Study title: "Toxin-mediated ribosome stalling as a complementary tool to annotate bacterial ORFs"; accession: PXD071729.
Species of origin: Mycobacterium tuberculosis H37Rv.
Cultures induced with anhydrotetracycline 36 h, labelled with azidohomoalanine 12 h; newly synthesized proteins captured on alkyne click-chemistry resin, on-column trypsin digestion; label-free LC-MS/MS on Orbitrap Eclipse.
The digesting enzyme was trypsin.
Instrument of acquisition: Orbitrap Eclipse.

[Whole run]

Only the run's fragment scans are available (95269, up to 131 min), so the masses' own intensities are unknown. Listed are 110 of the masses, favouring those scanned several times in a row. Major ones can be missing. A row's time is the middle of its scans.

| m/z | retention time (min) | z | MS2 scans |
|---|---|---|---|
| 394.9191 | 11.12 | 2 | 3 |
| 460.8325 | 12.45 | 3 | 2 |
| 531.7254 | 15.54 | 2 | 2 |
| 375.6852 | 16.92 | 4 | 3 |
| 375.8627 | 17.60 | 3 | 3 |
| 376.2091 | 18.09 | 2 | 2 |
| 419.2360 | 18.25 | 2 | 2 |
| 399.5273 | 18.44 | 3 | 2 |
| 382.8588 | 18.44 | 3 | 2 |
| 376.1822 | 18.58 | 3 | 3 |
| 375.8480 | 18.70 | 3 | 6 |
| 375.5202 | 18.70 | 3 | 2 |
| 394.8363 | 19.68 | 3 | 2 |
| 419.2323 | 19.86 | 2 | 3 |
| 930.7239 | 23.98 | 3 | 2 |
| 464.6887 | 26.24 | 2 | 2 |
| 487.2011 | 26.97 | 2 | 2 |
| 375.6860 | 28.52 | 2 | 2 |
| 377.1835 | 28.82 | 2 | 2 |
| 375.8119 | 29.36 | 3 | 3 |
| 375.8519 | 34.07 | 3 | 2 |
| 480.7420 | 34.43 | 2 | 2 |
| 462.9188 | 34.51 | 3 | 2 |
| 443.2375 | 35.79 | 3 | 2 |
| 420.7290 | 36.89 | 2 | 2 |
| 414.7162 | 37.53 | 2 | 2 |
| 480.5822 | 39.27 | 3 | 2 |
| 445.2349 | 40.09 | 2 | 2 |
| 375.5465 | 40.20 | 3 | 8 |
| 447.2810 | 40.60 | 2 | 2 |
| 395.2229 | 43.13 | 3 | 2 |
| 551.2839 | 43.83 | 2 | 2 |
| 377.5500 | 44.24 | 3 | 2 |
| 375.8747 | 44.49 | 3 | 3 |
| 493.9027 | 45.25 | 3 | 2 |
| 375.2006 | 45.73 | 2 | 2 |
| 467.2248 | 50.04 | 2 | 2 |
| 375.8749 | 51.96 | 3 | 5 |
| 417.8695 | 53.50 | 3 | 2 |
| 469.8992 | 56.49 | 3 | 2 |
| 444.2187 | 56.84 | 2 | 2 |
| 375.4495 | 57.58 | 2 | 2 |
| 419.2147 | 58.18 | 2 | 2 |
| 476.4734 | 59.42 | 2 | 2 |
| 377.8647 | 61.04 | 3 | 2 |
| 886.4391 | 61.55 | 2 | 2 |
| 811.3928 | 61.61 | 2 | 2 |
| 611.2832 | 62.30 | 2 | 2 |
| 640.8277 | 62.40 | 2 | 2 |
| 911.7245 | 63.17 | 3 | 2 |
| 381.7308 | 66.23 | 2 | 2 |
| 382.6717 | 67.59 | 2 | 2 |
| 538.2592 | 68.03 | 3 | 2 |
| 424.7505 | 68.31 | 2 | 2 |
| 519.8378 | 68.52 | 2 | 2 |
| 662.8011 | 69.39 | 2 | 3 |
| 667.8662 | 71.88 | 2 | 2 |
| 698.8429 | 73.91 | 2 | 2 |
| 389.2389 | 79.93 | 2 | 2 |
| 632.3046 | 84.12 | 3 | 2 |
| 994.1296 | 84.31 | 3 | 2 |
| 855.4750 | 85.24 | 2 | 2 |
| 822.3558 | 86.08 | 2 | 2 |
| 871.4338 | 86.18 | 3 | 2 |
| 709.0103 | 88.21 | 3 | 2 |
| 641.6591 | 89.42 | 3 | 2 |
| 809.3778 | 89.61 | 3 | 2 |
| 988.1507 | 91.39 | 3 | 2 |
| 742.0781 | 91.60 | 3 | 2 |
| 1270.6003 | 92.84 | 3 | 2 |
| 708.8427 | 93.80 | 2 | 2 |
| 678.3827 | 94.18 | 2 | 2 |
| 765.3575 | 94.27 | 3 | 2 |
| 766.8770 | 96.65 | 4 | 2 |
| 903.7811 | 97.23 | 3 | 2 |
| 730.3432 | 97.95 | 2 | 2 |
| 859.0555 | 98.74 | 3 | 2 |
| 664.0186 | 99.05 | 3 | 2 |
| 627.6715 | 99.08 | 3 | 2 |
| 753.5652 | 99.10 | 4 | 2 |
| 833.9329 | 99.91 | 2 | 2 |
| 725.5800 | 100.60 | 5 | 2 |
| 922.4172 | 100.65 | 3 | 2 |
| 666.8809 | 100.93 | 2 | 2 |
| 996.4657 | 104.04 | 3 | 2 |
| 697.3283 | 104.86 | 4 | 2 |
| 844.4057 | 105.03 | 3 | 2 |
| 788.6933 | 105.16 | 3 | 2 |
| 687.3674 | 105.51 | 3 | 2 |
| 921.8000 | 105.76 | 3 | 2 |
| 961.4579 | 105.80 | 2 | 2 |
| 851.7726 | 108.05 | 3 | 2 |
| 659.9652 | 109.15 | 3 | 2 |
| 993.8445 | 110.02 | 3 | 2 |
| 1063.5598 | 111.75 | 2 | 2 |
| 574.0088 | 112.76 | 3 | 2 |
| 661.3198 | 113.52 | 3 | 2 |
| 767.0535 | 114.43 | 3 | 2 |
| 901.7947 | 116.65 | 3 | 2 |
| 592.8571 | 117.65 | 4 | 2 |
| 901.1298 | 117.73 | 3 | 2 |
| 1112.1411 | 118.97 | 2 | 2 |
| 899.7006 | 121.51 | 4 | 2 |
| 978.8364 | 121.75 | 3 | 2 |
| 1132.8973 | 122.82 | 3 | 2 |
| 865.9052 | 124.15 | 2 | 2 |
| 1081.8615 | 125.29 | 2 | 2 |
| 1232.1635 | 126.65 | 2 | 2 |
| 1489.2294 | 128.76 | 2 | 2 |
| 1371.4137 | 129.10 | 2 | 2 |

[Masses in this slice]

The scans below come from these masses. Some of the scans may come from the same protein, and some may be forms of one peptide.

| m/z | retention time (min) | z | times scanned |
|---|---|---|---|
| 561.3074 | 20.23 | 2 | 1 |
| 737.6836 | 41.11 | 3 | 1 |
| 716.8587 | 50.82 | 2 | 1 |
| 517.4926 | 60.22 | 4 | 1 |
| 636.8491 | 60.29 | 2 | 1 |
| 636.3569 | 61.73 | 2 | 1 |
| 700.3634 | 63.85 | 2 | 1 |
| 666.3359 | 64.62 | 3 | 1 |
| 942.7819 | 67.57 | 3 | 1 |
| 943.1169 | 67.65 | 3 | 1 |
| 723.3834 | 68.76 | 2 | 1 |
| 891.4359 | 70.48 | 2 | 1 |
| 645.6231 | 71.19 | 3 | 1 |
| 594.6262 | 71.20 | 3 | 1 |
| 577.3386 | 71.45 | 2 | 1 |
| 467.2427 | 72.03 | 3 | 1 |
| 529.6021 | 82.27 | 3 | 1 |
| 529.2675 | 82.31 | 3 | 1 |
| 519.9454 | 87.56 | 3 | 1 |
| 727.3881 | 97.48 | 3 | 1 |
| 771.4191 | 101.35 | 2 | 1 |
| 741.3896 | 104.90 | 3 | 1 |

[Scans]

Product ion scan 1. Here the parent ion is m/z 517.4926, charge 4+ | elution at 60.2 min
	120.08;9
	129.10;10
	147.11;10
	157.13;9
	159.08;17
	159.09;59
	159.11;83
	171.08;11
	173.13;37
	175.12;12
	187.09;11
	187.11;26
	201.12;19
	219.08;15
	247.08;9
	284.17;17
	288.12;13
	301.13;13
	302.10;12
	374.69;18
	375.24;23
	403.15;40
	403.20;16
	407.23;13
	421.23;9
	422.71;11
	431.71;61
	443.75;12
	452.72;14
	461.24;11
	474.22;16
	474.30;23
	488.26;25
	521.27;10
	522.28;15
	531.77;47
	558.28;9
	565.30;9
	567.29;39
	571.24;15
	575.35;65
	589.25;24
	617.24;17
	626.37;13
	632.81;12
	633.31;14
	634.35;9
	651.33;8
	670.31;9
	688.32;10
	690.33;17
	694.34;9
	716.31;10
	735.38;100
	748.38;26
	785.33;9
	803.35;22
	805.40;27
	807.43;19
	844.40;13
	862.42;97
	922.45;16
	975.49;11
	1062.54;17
Assignment: SVTGEDVDMASLGGPETHHK (very high, 99%)
Source protein: Biotin-dependent acetyl-/propionyl-coenzyme A carboxylase beta6 subunit (accD6, P9WQH5)
Ions assigned: y1-H2O at 129.10 | y1 at 147.11 | internal-TG at 159.08 | a2 at 159.11 | internal-VT-CO at 173.13 | b2 at 187.11 | internal-VT at 201.12 | internal-DM-CO at 219.08 | internal-DM at 247.08 | y2 at 284.17 | internal-TGE at 288.12 | internal-GED at 302.10 | y6++ at 374.69 | internal-TGED at 403.15 | y7++ at 403.20 | y3 at 421.23 | y8-H2O++ at 422.71 | y8++ at 431.71 | b5 at 474.22 | y9++ at 488.26 | y4 at 522.28 | y10++ at 531.77 | y11-H2O++ at 558.28 | y11++ at 567.29 | b6-H2O at 571.24 | b6 at 589.25 | y12++ at 632.81 | y5-H2O at 633.31 | y5 at 651.33 | b7-H2O at 670.31 | b7 at 688.32 | y13++ at 690.33 | y6 at 748.38 | b8-H2O at 785.33 | b8 at 803.35 | y7 at 805.40 | y8-H2O at 844.40 | y8 at 862.42 | y9 at 975.49 | y10 at 1062.54
Apparently also in the isolation window: GGWC[+57.0215]TVTVR [z=2] - y1 at 175.12 | b3 at 301.13 | y3 at 375.24 | y4 at 474.30 | y5 at 575.35 | y6 at 735.38

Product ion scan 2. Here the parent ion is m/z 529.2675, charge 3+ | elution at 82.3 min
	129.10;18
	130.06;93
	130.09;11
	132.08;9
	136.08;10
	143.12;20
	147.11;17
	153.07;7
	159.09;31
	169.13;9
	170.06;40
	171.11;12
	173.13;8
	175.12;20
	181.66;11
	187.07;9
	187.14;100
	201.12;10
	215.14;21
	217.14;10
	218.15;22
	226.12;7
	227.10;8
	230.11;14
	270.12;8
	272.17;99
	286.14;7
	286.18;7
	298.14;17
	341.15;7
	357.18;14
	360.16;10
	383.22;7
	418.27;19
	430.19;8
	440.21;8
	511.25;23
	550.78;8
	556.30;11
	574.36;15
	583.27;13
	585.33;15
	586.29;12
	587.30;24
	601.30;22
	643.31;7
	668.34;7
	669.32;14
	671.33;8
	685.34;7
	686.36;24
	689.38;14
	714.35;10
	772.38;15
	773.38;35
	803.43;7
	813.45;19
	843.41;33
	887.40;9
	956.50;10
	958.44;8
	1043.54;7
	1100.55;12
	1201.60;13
Assignment: TIMAPEAVGESLDPR (high, 90%)
Source protein: Biotin-dependent acetyl-/propionyl-coenzyme A carboxylase beta6 subunit (accD6, P9WQH5)
Ions assigned: y1 at 175.12 | a2 at 187.14 | b2 at 215.14 | y2 at 272.17 | internal-VGE at 286.14 | internal-APE at 298.14 | internal-EAVG at 357.18 | b6 at 643.31 | a7 at 686.36 | b7 at 714.35 | y7 at 773.38

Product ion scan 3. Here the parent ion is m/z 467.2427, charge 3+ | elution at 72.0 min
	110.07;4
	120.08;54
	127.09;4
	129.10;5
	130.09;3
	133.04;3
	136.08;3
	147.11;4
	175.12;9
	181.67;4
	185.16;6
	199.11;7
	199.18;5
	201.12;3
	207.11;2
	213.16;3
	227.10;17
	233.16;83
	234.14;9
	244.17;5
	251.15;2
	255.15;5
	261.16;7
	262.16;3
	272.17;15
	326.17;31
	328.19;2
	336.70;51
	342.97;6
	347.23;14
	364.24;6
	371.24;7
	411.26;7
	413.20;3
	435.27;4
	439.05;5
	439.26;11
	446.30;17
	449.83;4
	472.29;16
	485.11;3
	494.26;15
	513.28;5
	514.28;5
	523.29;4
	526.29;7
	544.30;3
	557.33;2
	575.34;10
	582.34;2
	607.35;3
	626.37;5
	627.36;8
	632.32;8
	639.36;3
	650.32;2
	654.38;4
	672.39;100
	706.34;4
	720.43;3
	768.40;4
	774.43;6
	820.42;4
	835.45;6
Assignment: LLHAFGEC[+57.0215]TVPR (very high, 99%)
Source protein: Biotin-dependent acetyl-/propionyl-coenzyme A carboxylase beta6 subunit (accD6, P9WQH5)
Ions assigned: Imm-H at 110.07 | Imm-F at 120.08 | Imm-C(cam) at 133.04 | y1 at 175.12 | a2 at 199.18 | y2-NH3 at 255.15 | y2 at 272.17 | b3 at 364.24 | y3 at 371.24 | b4 at 435.27 | y4 at 472.29 | b5 at 582.34 | y5 at 632.32 | b6 at 639.36 | b7 at 768.40
Apparently also in the isolation window: FIPEVLSK [z=2] - y1 at 147.11 | y2 at 234.14 | b2 at 261.16 | y3 at 347.23 | y4 at 446.30 | y5 at 575.34 | y6 at 672.39

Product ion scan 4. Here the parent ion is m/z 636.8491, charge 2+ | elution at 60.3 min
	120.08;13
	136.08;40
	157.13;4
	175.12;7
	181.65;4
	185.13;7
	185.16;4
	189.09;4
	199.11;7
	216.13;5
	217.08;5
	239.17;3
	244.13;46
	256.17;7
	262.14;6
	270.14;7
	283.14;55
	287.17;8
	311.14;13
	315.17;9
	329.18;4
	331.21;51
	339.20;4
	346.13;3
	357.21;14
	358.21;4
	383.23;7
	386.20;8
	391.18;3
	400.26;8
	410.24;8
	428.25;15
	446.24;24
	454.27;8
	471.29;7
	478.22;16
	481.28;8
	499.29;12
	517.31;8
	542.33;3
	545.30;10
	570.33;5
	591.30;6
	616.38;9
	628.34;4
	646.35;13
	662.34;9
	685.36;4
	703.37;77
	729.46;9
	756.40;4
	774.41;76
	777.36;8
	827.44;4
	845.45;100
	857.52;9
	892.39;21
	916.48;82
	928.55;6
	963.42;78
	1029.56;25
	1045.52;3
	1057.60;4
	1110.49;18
Assignment: SGVLAAAGTVN[+0.9840]GVR (very high, 99%)
Source protein: Biotin-dependent acetyl-/propionyl-coenzyme A carboxylase beta6 subunit (accD6, P9WQH5)
Ions assigned: internal-LA-CO at 157.13 | y1 at 175.12 | internal-LA at 185.13 | a3 at 216.13 | b3 at 244.13 | internal-LAA at 256.17 | internal-AGTV at 329.18 | y3 at 331.21 | b4-H2O at 339.20 | b4 at 357.21 | a5 at 400.26 | b5-H2O at 410.24 | b5 at 428.25 | y4 at 446.24 | a6 at 471.29 | b6-H2O at 481.28 | b6 at 499.29 | a7 at 542.33 | y5 at 545.30 | b7 at 570.33 | parent-NH3++ at 628.34 | y6 at 646.35 | y7-H2O at 685.36 | y7 at 703.37 | y8-H2O at 756.40 | y8 at 774.41 | y9-H2O at 827.44 | y9 at 845.45 | y10 at 916.48 | y11 at 1029.56

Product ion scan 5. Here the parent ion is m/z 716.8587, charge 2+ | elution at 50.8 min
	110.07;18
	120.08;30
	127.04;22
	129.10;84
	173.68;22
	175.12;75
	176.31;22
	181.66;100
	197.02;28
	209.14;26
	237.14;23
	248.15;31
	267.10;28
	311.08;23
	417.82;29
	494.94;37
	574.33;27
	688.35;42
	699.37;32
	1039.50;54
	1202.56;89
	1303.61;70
Assignment: KTYGGAYIAMNSR isolated at M+1 (high, 90%)
Source protein: Biotin-dependent acetyl-/propionyl-coenzyme A carboxylase beta6 subunit (accD6, P9WQH5)
Ions assigned: y1 at 175.12 | y10 at 1039.50 | y11 at 1202.56 | y12 at 1303.61

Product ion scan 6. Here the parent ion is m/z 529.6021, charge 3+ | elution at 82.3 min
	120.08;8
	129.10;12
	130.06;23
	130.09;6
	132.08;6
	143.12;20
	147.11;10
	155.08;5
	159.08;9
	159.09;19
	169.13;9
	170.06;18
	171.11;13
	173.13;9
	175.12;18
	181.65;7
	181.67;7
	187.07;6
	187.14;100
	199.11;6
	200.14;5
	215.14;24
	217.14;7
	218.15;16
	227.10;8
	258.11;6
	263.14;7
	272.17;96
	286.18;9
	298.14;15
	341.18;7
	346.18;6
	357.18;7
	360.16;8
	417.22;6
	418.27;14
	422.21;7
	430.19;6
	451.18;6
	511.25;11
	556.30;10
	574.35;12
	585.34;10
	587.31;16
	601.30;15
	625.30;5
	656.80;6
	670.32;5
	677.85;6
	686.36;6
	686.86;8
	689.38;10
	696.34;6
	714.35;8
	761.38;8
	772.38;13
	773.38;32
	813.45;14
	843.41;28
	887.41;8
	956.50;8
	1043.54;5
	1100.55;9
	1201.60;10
Assignment: TIMAPEAVGESLDPR isolated at M+1 (very high, 99%)
Source protein: Biotin-dependent acetyl-/propionyl-coenzyme A carboxylase beta6 subunit (accD6, P9WQH5)
Ions assigned: y1 at 175.12 | a2 at 187.14 | b2 at 215.14 | y2 at 272.17 | internal-APE at 298.14 | b3 at 346.18 | internal-EAVG at 357.18 | b4 at 417.22 | y5 at 587.31 | b6-H2O at 625.30 | b7-H2O at 696.34 | b7 at 714.35 | y7 at 773.38

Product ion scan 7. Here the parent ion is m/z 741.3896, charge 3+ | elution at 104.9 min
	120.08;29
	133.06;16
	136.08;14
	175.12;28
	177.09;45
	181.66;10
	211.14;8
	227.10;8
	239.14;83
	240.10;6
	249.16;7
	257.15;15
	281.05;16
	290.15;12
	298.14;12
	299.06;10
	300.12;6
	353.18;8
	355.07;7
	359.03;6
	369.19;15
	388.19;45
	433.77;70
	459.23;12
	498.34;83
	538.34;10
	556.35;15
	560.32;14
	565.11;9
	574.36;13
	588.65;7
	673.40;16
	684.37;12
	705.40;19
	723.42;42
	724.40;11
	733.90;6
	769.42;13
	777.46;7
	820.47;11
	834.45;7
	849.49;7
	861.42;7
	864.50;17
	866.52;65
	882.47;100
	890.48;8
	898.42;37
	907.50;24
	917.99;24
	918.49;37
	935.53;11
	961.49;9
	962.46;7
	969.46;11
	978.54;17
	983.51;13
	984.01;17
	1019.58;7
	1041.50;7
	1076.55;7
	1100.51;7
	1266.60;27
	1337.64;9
Assignment: [+42.0106]-TIMAPEAVGESLDPRDPLLR (very high, 99%)
Source protein: Biotin-dependent acetyl-/propionyl-coenzyme A carboxylase beta6 subunit (accD6, P9WQH5)
Ions assigned: y1 at 175.12 | internal-PL at 211.14 | internal-PE at 227.10 | b2-H2O at 239.14 | b2 at 257.15 | internal-APE at 298.14 | internal-DPR at 369.19 | b3 at 388.19 | y7++ at 433.77 | b4 at 459.23 | y4 at 498.34 | y12++ at 684.37 | y13++ at 733.90 | y14++ at 769.42 | y7-NH3 at 849.49 | y7 at 866.52 | y16++ at 882.47 | y17++ at 917.99 | y17++ M+1 at 918.49 | y18++ at 983.51 | y18++ M+1 at 984.01 | b10 at 1041.50

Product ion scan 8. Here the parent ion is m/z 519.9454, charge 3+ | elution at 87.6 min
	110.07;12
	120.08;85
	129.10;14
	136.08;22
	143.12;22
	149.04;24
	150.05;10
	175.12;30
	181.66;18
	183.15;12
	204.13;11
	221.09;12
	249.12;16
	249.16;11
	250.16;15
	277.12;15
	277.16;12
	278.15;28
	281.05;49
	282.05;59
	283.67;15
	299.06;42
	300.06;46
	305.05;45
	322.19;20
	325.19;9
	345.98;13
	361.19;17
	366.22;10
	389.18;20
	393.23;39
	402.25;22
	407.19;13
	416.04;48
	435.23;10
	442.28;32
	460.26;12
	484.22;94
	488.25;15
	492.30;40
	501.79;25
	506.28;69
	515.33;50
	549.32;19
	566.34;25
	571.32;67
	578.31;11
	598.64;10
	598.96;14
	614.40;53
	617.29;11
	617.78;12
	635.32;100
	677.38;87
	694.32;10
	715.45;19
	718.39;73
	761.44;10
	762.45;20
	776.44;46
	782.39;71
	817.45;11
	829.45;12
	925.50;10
Assignment: ALHAVGQVFEAM[+15.9949]IR (very high, 99%)
Source protein: Biotin-dependent acetyl-/propionyl-coenzyme A carboxylase beta6 subunit (accD6, P9WQH5)
Ions assigned: Imm-H at 110.07 | Imm-F at 120.08 | y1 at 175.12 | b3 at 322.19 | b4 at 393.23 | y4-CH4SO at 442.28 | b5 at 492.30 | y4 at 506.28 | b6 at 549.32 | y5-CH4SO at 571.32 | y5 at 635.32 | b7 at 677.38 | y6-CH4SO at 718.39 | b8 at 776.44 | y6 at 782.39 | y7-CH4SO at 817.45

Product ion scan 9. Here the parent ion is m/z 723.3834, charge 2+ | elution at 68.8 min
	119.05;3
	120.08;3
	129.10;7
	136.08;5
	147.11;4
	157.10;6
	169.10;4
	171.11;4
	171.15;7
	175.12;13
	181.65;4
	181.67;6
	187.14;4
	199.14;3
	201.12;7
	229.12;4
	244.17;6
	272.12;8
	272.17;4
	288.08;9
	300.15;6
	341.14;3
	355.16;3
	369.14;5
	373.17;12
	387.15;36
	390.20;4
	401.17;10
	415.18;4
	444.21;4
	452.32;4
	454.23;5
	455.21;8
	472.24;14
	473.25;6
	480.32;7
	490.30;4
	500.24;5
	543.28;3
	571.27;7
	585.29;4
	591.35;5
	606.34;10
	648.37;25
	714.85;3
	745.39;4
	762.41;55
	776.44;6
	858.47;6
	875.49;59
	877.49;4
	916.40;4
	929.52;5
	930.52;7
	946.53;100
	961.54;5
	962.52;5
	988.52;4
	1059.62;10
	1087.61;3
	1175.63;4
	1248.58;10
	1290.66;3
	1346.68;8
Assignment: VGDDIALNGTTTLR (very high, 99%)
Source protein: Putative 8-oxo-dGTP diphosphatase 2 (mutT2, P9WIY1)
Ions assigned: a2 at 129.10 | b2 at 157.10 | y1 at 175.12 | internal-DI-CO at 201.12 | internal-DI at 229.12 | b3 at 272.12 | internal-GDD at 288.08 | internal-DIA at 300.15 | b4-H2O at 369.14 | b4 at 387.15 | internal-GDDI at 401.17 | internal-DDIA at 415.18 | a5 at 472.24 | y4 at 490.30 | b5 at 500.24 | a6 at 543.28 | b6 at 571.27 | y5 at 591.35 | y6 at 648.37 | y7-NH3 at 745.39 | y7 at 762.41 | y8-NH3 at 858.47 | y8 at 875.49 | y9 at 946.53 | y10 at 1059.62 | y13 at 1346.68

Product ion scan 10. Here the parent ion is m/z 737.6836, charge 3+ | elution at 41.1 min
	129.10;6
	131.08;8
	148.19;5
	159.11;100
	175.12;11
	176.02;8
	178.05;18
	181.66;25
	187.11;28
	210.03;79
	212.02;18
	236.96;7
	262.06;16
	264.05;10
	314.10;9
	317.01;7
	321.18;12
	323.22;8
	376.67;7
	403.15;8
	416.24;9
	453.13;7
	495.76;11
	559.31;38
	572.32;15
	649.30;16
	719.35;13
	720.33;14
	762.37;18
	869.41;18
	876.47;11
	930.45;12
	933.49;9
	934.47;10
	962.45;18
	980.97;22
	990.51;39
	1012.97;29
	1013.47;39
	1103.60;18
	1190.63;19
Assignment: SVTGEDVDM[+15.9949]ASLGGPETHHKK (high, 90%)
Source protein: Biotin-dependent acetyl-/propionyl-coenzyme A carboxylase beta6 subunit (accD6, P9WQH5)
Ions assigned: y1-H2O at 129.10 | a2 at 159.11 | b2 at 187.11 | y9++ at 495.76 | y14++ at 762.37 | y16++ at 869.41 | y7 at 876.47 | y18-CH4SO++ at 930.45 | y8 at 933.49 | y18++ at 962.45 | y19-CH4SO++ at 980.97 | y9 at 990.51 | y19++ at 1012.97 | y19++ M+1 at 1013.47 | y10 at 1103.60 | y11 at 1190.63

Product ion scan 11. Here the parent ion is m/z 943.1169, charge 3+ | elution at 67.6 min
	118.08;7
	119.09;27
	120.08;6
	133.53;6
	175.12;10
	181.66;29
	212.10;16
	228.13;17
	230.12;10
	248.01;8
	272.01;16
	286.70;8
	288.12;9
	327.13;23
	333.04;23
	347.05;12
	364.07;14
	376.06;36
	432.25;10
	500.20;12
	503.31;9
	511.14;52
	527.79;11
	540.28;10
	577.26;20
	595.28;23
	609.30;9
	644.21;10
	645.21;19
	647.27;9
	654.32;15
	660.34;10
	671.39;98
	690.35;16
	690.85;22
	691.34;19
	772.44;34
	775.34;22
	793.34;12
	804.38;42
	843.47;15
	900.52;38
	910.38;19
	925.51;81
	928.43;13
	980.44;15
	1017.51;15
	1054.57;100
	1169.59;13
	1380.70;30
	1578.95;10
Assignment: QTSEAFEPVGSQANPNDPNATPAAGSIR isolated at M+1 (high, 90%)
Source protein: Mycosin-1 (mycP1, O05461)
Ions assigned: Imm-F at 120.08 | y1 at 175.12 | b2-H2O at 212.10 | b2 at 230.12 | internal-SEA at 288.12 | internal-PND at 327.13 | y4 at 432.25 | b5-NH3 at 500.20 | y11++ at 527.79 | internal-PVGSQA at 540.28 | b6-NH3 at 647.27 | y7 at 671.39 | y14++ at 690.85 | y8 at 772.44 | b7-H2O at 775.34 | b7 at 793.34 | y9 at 843.47 | y21++ at 1017.51 | y11 at 1054.57 | y12 at 1169.59 | y14 at 1380.70

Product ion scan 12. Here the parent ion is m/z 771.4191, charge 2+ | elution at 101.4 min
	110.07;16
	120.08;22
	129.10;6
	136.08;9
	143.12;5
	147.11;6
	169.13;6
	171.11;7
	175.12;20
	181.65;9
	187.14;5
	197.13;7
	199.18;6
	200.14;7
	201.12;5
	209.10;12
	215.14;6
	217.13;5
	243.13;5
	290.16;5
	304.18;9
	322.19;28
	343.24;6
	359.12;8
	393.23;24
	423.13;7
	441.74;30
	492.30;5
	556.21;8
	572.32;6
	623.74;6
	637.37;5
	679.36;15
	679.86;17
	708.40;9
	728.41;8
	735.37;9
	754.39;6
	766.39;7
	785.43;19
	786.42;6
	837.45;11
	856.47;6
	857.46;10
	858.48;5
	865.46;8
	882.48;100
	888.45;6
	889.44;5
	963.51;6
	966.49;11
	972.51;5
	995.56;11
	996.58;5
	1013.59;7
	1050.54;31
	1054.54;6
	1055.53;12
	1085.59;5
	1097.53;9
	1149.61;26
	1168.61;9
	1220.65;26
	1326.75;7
Relative to scan 8, this peptide measures about 15.99 Da lighter. Recurring here: scan 8's b3, b4, b5 and y1. Shifted by that mass: scan 8's y6 to 766.39.
Assignment: ALHAVGQVFEAMIR (very high, 99%)
Source protein: Biotin-dependent acetyl-/propionyl-coenzyme A carboxylase beta6 subunit (accD6, P9WQH5)
Ions assigned: Imm-H at 110.07 | Imm-F at 120.08 | y1 at 175.12 | b3-H2O at 304.18 | b3 at 322.19 | b4 at 393.23 | b5 at 492.30 | y12++ at 679.36 | y12++ M+1 at 679.86 | y6 at 766.39 | y7 at 865.46 | y9 at 1050.54 | y10 at 1149.61 | y11 at 1220.65

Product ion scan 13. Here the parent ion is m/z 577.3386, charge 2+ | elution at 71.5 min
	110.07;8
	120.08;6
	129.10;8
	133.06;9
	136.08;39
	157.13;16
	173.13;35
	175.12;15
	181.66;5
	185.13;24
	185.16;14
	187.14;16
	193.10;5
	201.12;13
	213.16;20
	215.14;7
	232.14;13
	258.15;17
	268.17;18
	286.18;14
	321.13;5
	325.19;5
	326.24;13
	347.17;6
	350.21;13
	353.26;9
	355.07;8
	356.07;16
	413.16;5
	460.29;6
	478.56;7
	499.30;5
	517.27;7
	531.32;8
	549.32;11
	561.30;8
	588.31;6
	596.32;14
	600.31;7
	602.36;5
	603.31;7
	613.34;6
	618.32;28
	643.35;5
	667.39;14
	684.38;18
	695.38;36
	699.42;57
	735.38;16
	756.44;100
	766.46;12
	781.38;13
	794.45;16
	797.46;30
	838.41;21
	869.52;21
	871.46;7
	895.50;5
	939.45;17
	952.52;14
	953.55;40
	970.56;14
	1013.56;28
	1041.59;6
Assignment: TVGVLANNPLR (very high, 99%)
Source protein: Biotin-dependent acetyl-/propionyl-coenzyme A carboxylase beta6 subunit (accD6, P9WQH5)
Ions assigned: a2 at 173.13 | y1 at 175.12 | b2 at 201.12 | b3 at 258.15 | y4 at 499.30 | y5-NH3 at 596.32 | y5 at 613.34 | y6 at 684.38 | y7 at 797.46 | y9 at 953.55
Apparently also in the isolation window: RPLGDGVVTGYGTIDGR [z=3] - y2 at 232.14 | y3 at 347.17 | y5 at 561.30 | y6 at 618.32 | b7 at 695.38 | y7 at 781.38 | b8 at 794.45 | y8 at 838.41 | b9 at 895.50 | y9 at 939.45 | b10 at 952.52

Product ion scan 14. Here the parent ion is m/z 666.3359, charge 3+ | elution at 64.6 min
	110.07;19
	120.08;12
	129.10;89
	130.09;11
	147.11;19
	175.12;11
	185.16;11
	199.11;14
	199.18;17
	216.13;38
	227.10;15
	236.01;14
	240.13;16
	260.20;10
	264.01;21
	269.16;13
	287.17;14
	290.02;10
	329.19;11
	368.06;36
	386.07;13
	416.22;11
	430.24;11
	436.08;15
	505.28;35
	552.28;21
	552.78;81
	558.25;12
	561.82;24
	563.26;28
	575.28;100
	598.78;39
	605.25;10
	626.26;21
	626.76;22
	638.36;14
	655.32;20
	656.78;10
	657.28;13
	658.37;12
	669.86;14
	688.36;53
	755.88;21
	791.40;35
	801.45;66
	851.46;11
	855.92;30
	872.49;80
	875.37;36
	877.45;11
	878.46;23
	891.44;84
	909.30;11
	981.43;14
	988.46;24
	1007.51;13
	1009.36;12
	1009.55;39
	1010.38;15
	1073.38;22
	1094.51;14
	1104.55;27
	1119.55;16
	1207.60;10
Assignment: SKAEAGDTDIHALLPESSR (very high, 99%)
Source protein: Biotin-dependent acetyl-/propionyl-coenzyme A carboxylase beta6 subunit (accD6, P9WQH5)
Ions assigned: Imm-H at 110.07 | y1 at 175.12 | b2-NH3 at 199.11 | b2 at 216.13 | internal-PE at 227.10 | b3-H2O at 269.16 | b3 at 287.17 | b4 at 416.22 | y9++ at 505.28 | y5-NH3 at 558.25 | y10++ at 561.82 | b11++ at 563.26 | y5 at 575.28 | b12++ at 598.78 | b13++ at 655.32 | y12++ at 669.86 | y6 at 688.36 | y14++ at 755.88 | y15++ at 791.40 | y7 at 801.45 | y16++ at 855.92 | y8 at 872.49 | b9 at 875.37 | y17++ at 891.44 | b10 at 988.46 | y9 at 1009.55

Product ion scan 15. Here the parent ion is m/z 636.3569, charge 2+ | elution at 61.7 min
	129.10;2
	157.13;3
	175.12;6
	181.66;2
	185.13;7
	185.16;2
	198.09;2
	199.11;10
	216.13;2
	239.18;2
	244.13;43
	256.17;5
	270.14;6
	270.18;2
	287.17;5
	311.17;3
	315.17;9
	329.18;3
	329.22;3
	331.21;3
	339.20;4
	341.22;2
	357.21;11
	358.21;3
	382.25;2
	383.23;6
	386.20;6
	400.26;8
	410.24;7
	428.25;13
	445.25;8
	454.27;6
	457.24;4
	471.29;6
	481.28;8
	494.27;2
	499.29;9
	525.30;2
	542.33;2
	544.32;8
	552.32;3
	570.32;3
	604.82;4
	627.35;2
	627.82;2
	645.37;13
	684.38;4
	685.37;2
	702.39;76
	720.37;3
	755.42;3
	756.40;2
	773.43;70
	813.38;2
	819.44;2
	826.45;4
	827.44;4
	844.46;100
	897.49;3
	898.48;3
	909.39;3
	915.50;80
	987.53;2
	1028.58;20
Compared with scan 4, the neutral mass is about 0.98 Da lighter. Recurring here: scan 4's b3, b4, b5, b6, b7, y1 and y3. Moved by the same mass: that scan's y4 to 445.25, y5 to 544.32, y6 to 645.37, y7 to 702.39, y8 to 773.43.
Assignment: SGVLAAAGTVNGVR (very high, 99%)
Source protein: Biotin-dependent acetyl-/propionyl-coenzyme A carboxylase beta6 subunit (accD6, P9WQH5)
Ions assigned: internal-LA-CO at 157.13 | y1 at 175.12 | internal-LA at 185.13 | a3 at 216.13 | b3 at 244.13 | internal-LAA at 256.17 | internal-GVL at 270.18 | internal-TVN at 315.17 | internal-AGTV at 329.18 | a4 at 329.22 | y3 at 331.21 | b4-H2O at 339.20 | internal-GVLA at 341.22 | b4 at 357.21 | a5 at 400.26 | b5-H2O at 410.24 | b5 at 428.25 | y4 at 445.25 | a6 at 471.29 | b6-H2O at 481.28 | b6 at 499.29 | a7 at 542.33 | y5 at 544.32 | b7-H2O at 552.32 | b7 at 570.32 | b8 at 627.35 | y6 at 645.37 | y7-H2O at 684.38 | y7 at 702.39 | y8-H2O at 755.42 | y8-NH3 at 756.40 | y8 at 773.43 | y9-H2O at 826.45 | y9-NH3 at 827.44 | y9 at 844.46 | y10-H2O at 897.49 | y10-NH3 at 898.48 | y10 at 915.50 | y11 at 1028.58

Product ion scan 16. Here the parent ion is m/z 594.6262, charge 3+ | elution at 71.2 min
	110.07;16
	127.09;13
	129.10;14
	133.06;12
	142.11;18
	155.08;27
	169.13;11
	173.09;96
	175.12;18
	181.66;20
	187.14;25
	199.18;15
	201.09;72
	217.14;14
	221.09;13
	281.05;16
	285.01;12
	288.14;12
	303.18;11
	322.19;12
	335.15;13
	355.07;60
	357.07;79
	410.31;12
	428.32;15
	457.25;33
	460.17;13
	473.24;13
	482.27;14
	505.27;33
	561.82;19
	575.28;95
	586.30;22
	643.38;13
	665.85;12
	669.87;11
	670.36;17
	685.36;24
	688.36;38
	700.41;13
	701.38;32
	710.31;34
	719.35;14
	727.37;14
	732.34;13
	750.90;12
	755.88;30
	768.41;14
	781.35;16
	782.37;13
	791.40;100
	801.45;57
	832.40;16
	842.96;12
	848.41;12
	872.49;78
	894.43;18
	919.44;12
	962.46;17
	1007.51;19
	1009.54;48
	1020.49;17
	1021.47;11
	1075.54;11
Compared with scan 14, the neutral mass is about 215.13 Da lighter. The peaks in common include scan 14's y7, y8, y9, y9++, y10++, y12++, y14++ and y15++. Moved by the same mass: that scan's b4 to 201.09 (b2 here).
Assignment: AEAGDTDIHALLPESSR (very high, 99%)
Source protein: Biotin-dependent acetyl-/propionyl-coenzyme A carboxylase beta6 subunit (accD6, P9WQH5)
Ions assigned: Imm-H at 110.07 | a2 at 173.09 | y1 at 175.12 | b2 at 201.09 | y5++ at 288.14 | y9++ at 505.27 | y10++ at 561.82 | y5 at 575.28 | y12++ at 669.87 | y6-H2O at 670.36 | y6 at 688.36 | y13++ at 727.37 | y14++ at 755.88 | y15++ at 791.40 | y7 at 801.45 | y8 at 872.49 | y9 at 1009.54
Apparently also in the isolation window: LM[+15.9949]LMVEPGAGR [z=2] - y3 at 303.18 | y5 at 457.25 | y6 at 586.30 | y7 at 685.36

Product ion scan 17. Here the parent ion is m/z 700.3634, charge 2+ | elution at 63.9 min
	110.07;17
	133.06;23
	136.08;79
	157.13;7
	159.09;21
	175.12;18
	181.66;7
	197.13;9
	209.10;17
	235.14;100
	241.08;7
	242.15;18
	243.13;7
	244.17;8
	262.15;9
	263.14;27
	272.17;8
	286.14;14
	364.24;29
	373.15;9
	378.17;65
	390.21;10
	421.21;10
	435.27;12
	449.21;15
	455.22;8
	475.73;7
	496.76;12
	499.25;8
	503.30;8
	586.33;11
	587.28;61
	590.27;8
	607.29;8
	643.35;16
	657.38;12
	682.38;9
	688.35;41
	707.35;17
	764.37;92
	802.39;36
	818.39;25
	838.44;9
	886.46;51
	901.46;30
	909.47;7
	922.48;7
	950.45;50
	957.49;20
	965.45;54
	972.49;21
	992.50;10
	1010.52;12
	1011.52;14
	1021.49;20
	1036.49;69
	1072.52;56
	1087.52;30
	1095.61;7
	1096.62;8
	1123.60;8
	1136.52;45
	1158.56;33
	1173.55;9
Same neutral mass as scan 3, at another charge, but 8 min earlier. The peaks in common include that scan's b3, b4, y1 and y2.
Assignment: LLHAFGEC[+57.0215]TVPR (very high, 99%)
Source protein: Biotin-dependent acetyl-/propionyl-coenzyme A carboxylase beta6 subunit (accD6, P9WQH5)
Ions assigned: Imm-H at 110.07 | y1 at 175.12 | y2 at 272.17 | b3 at 364.24 | b4 at 435.27 | y10++ at 587.28 | y7 at 818.39 | y8 at 965.45 | y9 at 1036.49 | y10 at 1173.55
Apparently also in the isolation window: YVDAWGGM[+15.9949]IQSR [z=2] - y2 at 262.15 | b2 at 263.14 | b3 at 378.17 | y3 at 390.21 | b4 at 449.21 | y4 at 503.30 | y6 at 707.35 | y7 at 764.37 | y8 at 950.45 | y9 at 1021.49 | y10 at 1136.52

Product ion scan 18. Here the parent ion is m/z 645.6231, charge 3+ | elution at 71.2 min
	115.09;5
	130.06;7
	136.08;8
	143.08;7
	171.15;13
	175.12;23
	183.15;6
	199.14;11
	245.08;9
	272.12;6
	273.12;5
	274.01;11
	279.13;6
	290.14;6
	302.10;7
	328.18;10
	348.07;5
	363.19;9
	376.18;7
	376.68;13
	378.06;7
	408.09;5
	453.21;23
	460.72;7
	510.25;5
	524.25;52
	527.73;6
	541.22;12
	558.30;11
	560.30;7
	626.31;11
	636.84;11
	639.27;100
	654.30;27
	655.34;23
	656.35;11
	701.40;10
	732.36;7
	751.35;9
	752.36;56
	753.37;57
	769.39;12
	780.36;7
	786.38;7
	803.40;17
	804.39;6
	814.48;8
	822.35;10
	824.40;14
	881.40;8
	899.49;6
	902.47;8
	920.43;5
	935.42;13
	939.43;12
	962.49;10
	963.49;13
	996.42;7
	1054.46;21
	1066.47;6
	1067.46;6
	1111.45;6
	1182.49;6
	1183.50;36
Assignment: SGVC[+57.0215]HIVADDELDAYDR (very high, 99%)
Source protein: Biotin-dependent acetyl-/propionyl-coenzyme A carboxylase beta6 subunit (accD6, P9WQH5)
Ions assigned: Imm-Y at 136.08 | y1 at 175.12 | internal-DE at 245.08 | y2 at 290.14 | internal-ADD at 302.10 | y6++ at 376.68 | y3 at 453.21 | y4 at 524.25 | b10++ at 527.73 | b5 at 541.22 | a6 at 626.31 | y5 at 639.27 | b6 at 654.30 | y6 at 752.36 | b7 at 753.37 | b8 at 824.40 | y7 at 881.40 | b9 at 939.43 | y8 at 996.42 | b10 at 1054.46 | y9 at 1111.45 | y10 at 1182.49 | b11 at 1183.50

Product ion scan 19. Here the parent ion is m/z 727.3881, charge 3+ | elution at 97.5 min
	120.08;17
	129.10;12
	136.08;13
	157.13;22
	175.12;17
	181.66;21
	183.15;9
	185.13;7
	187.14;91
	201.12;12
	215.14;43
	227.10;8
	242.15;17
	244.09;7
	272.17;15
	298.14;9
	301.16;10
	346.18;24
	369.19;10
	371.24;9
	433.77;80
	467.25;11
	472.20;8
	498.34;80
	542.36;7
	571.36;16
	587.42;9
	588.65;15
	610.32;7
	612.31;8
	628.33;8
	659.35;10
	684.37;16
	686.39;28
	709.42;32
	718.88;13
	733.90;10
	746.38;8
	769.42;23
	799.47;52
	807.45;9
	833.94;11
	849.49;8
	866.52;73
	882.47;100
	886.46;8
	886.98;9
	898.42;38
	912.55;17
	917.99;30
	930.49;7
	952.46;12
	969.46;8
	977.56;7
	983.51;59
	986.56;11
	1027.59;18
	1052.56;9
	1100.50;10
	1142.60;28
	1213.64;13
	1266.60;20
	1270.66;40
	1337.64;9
Against scan 7, the neutral mass is about 42.00 Da lighter. The peaks in common include scan 7's y7, y7++, y12++, y13++, y14++, y16++, y17++ and y18++. Shifted by that mass: scan 7's b2 to 215.14, b3 to 346.18.
Assignment: TIMAPEAVGESLDPRDPLLR (very high, 99%)
Source protein: Biotin-dependent acetyl-/propionyl-coenzyme A carboxylase beta6 subunit (accD6, P9WQH5)
Ions assigned: y1 at 175.12 | a2 at 187.14 | internal-SL at 201.12 | b2 at 215.14 | internal-PE at 227.10 | internal-APE at 298.14 | b3 at 346.18 | internal-DPR at 369.19 | y7++ at 433.77 | y4 at 498.34 | y12++ at 684.37 | y13++ at 733.90 | y14++ at 769.42 | y15++ at 833.94 | y7-NH3 at 849.49 | y7 at 866.52 | y16++ at 882.47 | y17++ at 917.99 | y18++ at 983.51
Apparently also in the isolation window: ALGADDIIDTVVPR [z=2] - b2 at 185.13 | b3 at 242.15 | y2 at 272.17 | y3 at 371.24 | y5 at 571.36 | y6 at 686.39 | y7 at 799.47 | y10 at 1142.60 | y11 at 1213.64 | y12 at 1270.66

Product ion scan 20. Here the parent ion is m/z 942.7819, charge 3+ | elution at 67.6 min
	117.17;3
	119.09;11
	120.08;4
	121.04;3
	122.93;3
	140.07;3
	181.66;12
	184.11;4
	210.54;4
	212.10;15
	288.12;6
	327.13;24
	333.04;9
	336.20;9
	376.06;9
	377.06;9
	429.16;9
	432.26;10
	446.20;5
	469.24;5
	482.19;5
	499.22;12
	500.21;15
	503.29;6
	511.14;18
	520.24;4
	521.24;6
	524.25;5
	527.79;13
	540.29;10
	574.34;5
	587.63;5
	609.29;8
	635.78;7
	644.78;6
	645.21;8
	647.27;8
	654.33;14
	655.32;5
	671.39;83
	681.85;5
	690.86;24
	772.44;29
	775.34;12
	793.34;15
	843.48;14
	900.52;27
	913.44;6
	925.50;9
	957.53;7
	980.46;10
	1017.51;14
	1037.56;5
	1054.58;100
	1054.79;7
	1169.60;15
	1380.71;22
Assignment: QTSEAFEPVGSQANPNDPNATPAAGSIR (high, 90%)
Source protein: Mycosin-1 (mycP1, O05461)
Ions assigned: Imm-F at 120.08 | b2-H2O at 212.10 | internal-SEA at 288.12 | internal-PND at 327.13 | y7++ at 336.20 | b4-NH3 at 429.16 | y4 at 432.26 | b4 at 446.20 | b5-H2O at 499.22 | b5-NH3 at 500.21 | y5 at 503.29 | y11++ at 527.79 | internal-PVGSQA at 540.29 | y6 at 574.34 | b6-NH3 at 647.27 | y7 at 671.39 | y14-H2O++ at 681.85 | y14++ at 690.86 | y8 at 772.44 | b7-H2O at 775.34 | b7 at 793.34 | y9 at 843.48 | y10 at 957.53 | y21++ at 1017.51 | y11-NH3 at 1037.56 | y11 at 1054.58 | y12 at 1169.60 | y14 at 1380.71

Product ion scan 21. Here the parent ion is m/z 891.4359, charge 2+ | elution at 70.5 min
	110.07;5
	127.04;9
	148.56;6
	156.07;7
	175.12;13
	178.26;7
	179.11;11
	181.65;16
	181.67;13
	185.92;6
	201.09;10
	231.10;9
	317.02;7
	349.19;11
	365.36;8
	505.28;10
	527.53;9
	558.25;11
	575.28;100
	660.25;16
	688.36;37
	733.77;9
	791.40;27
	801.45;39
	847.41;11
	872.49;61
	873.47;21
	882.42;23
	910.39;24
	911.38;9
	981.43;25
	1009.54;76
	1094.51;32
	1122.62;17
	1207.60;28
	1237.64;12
Same neutral mass as scan 16, at another charge. Shared peaks include scan 16's y1, y5, y6, y7, y8, y9, y9++ and y15++.
Assignment: AEAGDTDIHALLPESSR (very high, 99%)
Source protein: Biotin-dependent acetyl-/propionyl-coenzyme A carboxylase beta6 subunit (accD6, P9WQH5)
Ions assigned: Imm-H at 110.07 | y1 at 175.12 | b2 at 201.09 | y3 at 349.19 | y9++ at 505.28 | y5-NH3 at 558.25 | y5 at 575.28 | b7 at 660.25 | y6 at 688.36 | y15++ at 791.40 | y7 at 801.45 | y16-NH3++ at 847.41 | y8 at 872.49 | b9 at 910.39 | b10 at 981.43 | y9 at 1009.54 | b11 at 1094.51 | y10 at 1122.62 | b12 at 1207.60 | y11 at 1237.64

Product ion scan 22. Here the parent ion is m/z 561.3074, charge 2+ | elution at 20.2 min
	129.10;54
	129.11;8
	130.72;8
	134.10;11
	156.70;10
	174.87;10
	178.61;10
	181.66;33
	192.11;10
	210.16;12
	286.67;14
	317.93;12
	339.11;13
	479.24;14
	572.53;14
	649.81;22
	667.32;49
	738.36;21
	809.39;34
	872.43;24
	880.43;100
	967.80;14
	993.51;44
Assignment: KLAAAPEHER (very high, 99%)
Source protein: Biotin-dependent acetyl-/propionyl-coenzyme A carboxylase beta6 subunit (accD6, P9WQH5)
Ions assigned: y5 at 667.32 | y6 at 738.36 | y7 at 809.39 | y8 at 880.43 | y9 at 993.51

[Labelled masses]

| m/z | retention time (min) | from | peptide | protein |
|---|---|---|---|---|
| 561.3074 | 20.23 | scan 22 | KLAAAPEHER | accD6 |
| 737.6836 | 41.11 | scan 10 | SVTGEDVDM[+15.9949]ASLGGPETHHKK | accD6 |
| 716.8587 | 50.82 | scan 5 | KTYGGAYIAMNSR isolated at M+1 | accD6 |
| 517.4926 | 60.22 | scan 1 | SVTGEDVDMASLGGPETHHK | accD6 |
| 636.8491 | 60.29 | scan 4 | SGVLAAAGTVN[+0.9840]GVR | accD6 |
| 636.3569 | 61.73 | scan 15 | SGVLAAAGTVNGVR | accD6 |
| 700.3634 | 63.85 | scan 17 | LLHAFGEC[+57.0215]TVPR | accD6 |
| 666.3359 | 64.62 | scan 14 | SKAEAGDTDIHALLPESSR | accD6 |
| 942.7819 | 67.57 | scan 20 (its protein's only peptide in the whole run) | QTSEAFEPVGSQANPNDPNATPAAGSIR | mycP1 (rests on one peptide) |
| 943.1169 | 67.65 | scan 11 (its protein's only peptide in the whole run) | QTSEAFEPVGSQANPNDPNATPAAGSIR isolated at M+1 | mycP1 (rests on one peptide) |
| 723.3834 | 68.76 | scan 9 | VGDDIALNGTTTLR | mutT2 |
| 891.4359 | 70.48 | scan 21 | AEAGDTDIHALLPESSR | accD6 |
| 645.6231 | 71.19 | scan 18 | SGVC[+57.0215]HIVADDELDAYDR | accD6 |
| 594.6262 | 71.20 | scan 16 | AEAGDTDIHALLPESSR | accD6 |
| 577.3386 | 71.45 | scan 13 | TVGVLANNPLR | accD6 |
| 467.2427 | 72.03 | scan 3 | LLHAFGEC[+57.0215]TVPR | accD6 |
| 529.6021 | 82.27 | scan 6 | TIMAPEAVGESLDPR isolated at M+1 | accD6 |
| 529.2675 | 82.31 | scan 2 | TIMAPEAVGESLDPR | accD6 |
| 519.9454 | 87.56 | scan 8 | ALHAVGQVFEAM[+15.9949]IR | accD6 |
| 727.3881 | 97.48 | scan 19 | TIMAPEAVGESLDPRDPLLR | accD6 |
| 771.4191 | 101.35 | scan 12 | ALHAVGQVFEAMIR | accD6 |
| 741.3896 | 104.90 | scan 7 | [+42.0106]-TIMAPEAVGESLDPRDPLLR | accD6 |

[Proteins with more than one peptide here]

- Scans 1, 2, 3, 4, 5, 6, 7, 8, 10, 12, 13, 14, 15, 16, 17, 18, 19, 21 and 22: 13 peptides of Biotin-dependent acetyl-/propionyl-coenzyme A carboxylase beta6 subunit (accD6, P9WQH5). These scans cover residues 2-21, 40-53, 107-120, 167-204, 221-239, 280-290, 344-355, 362-374 and 405-414 of its 473 residues.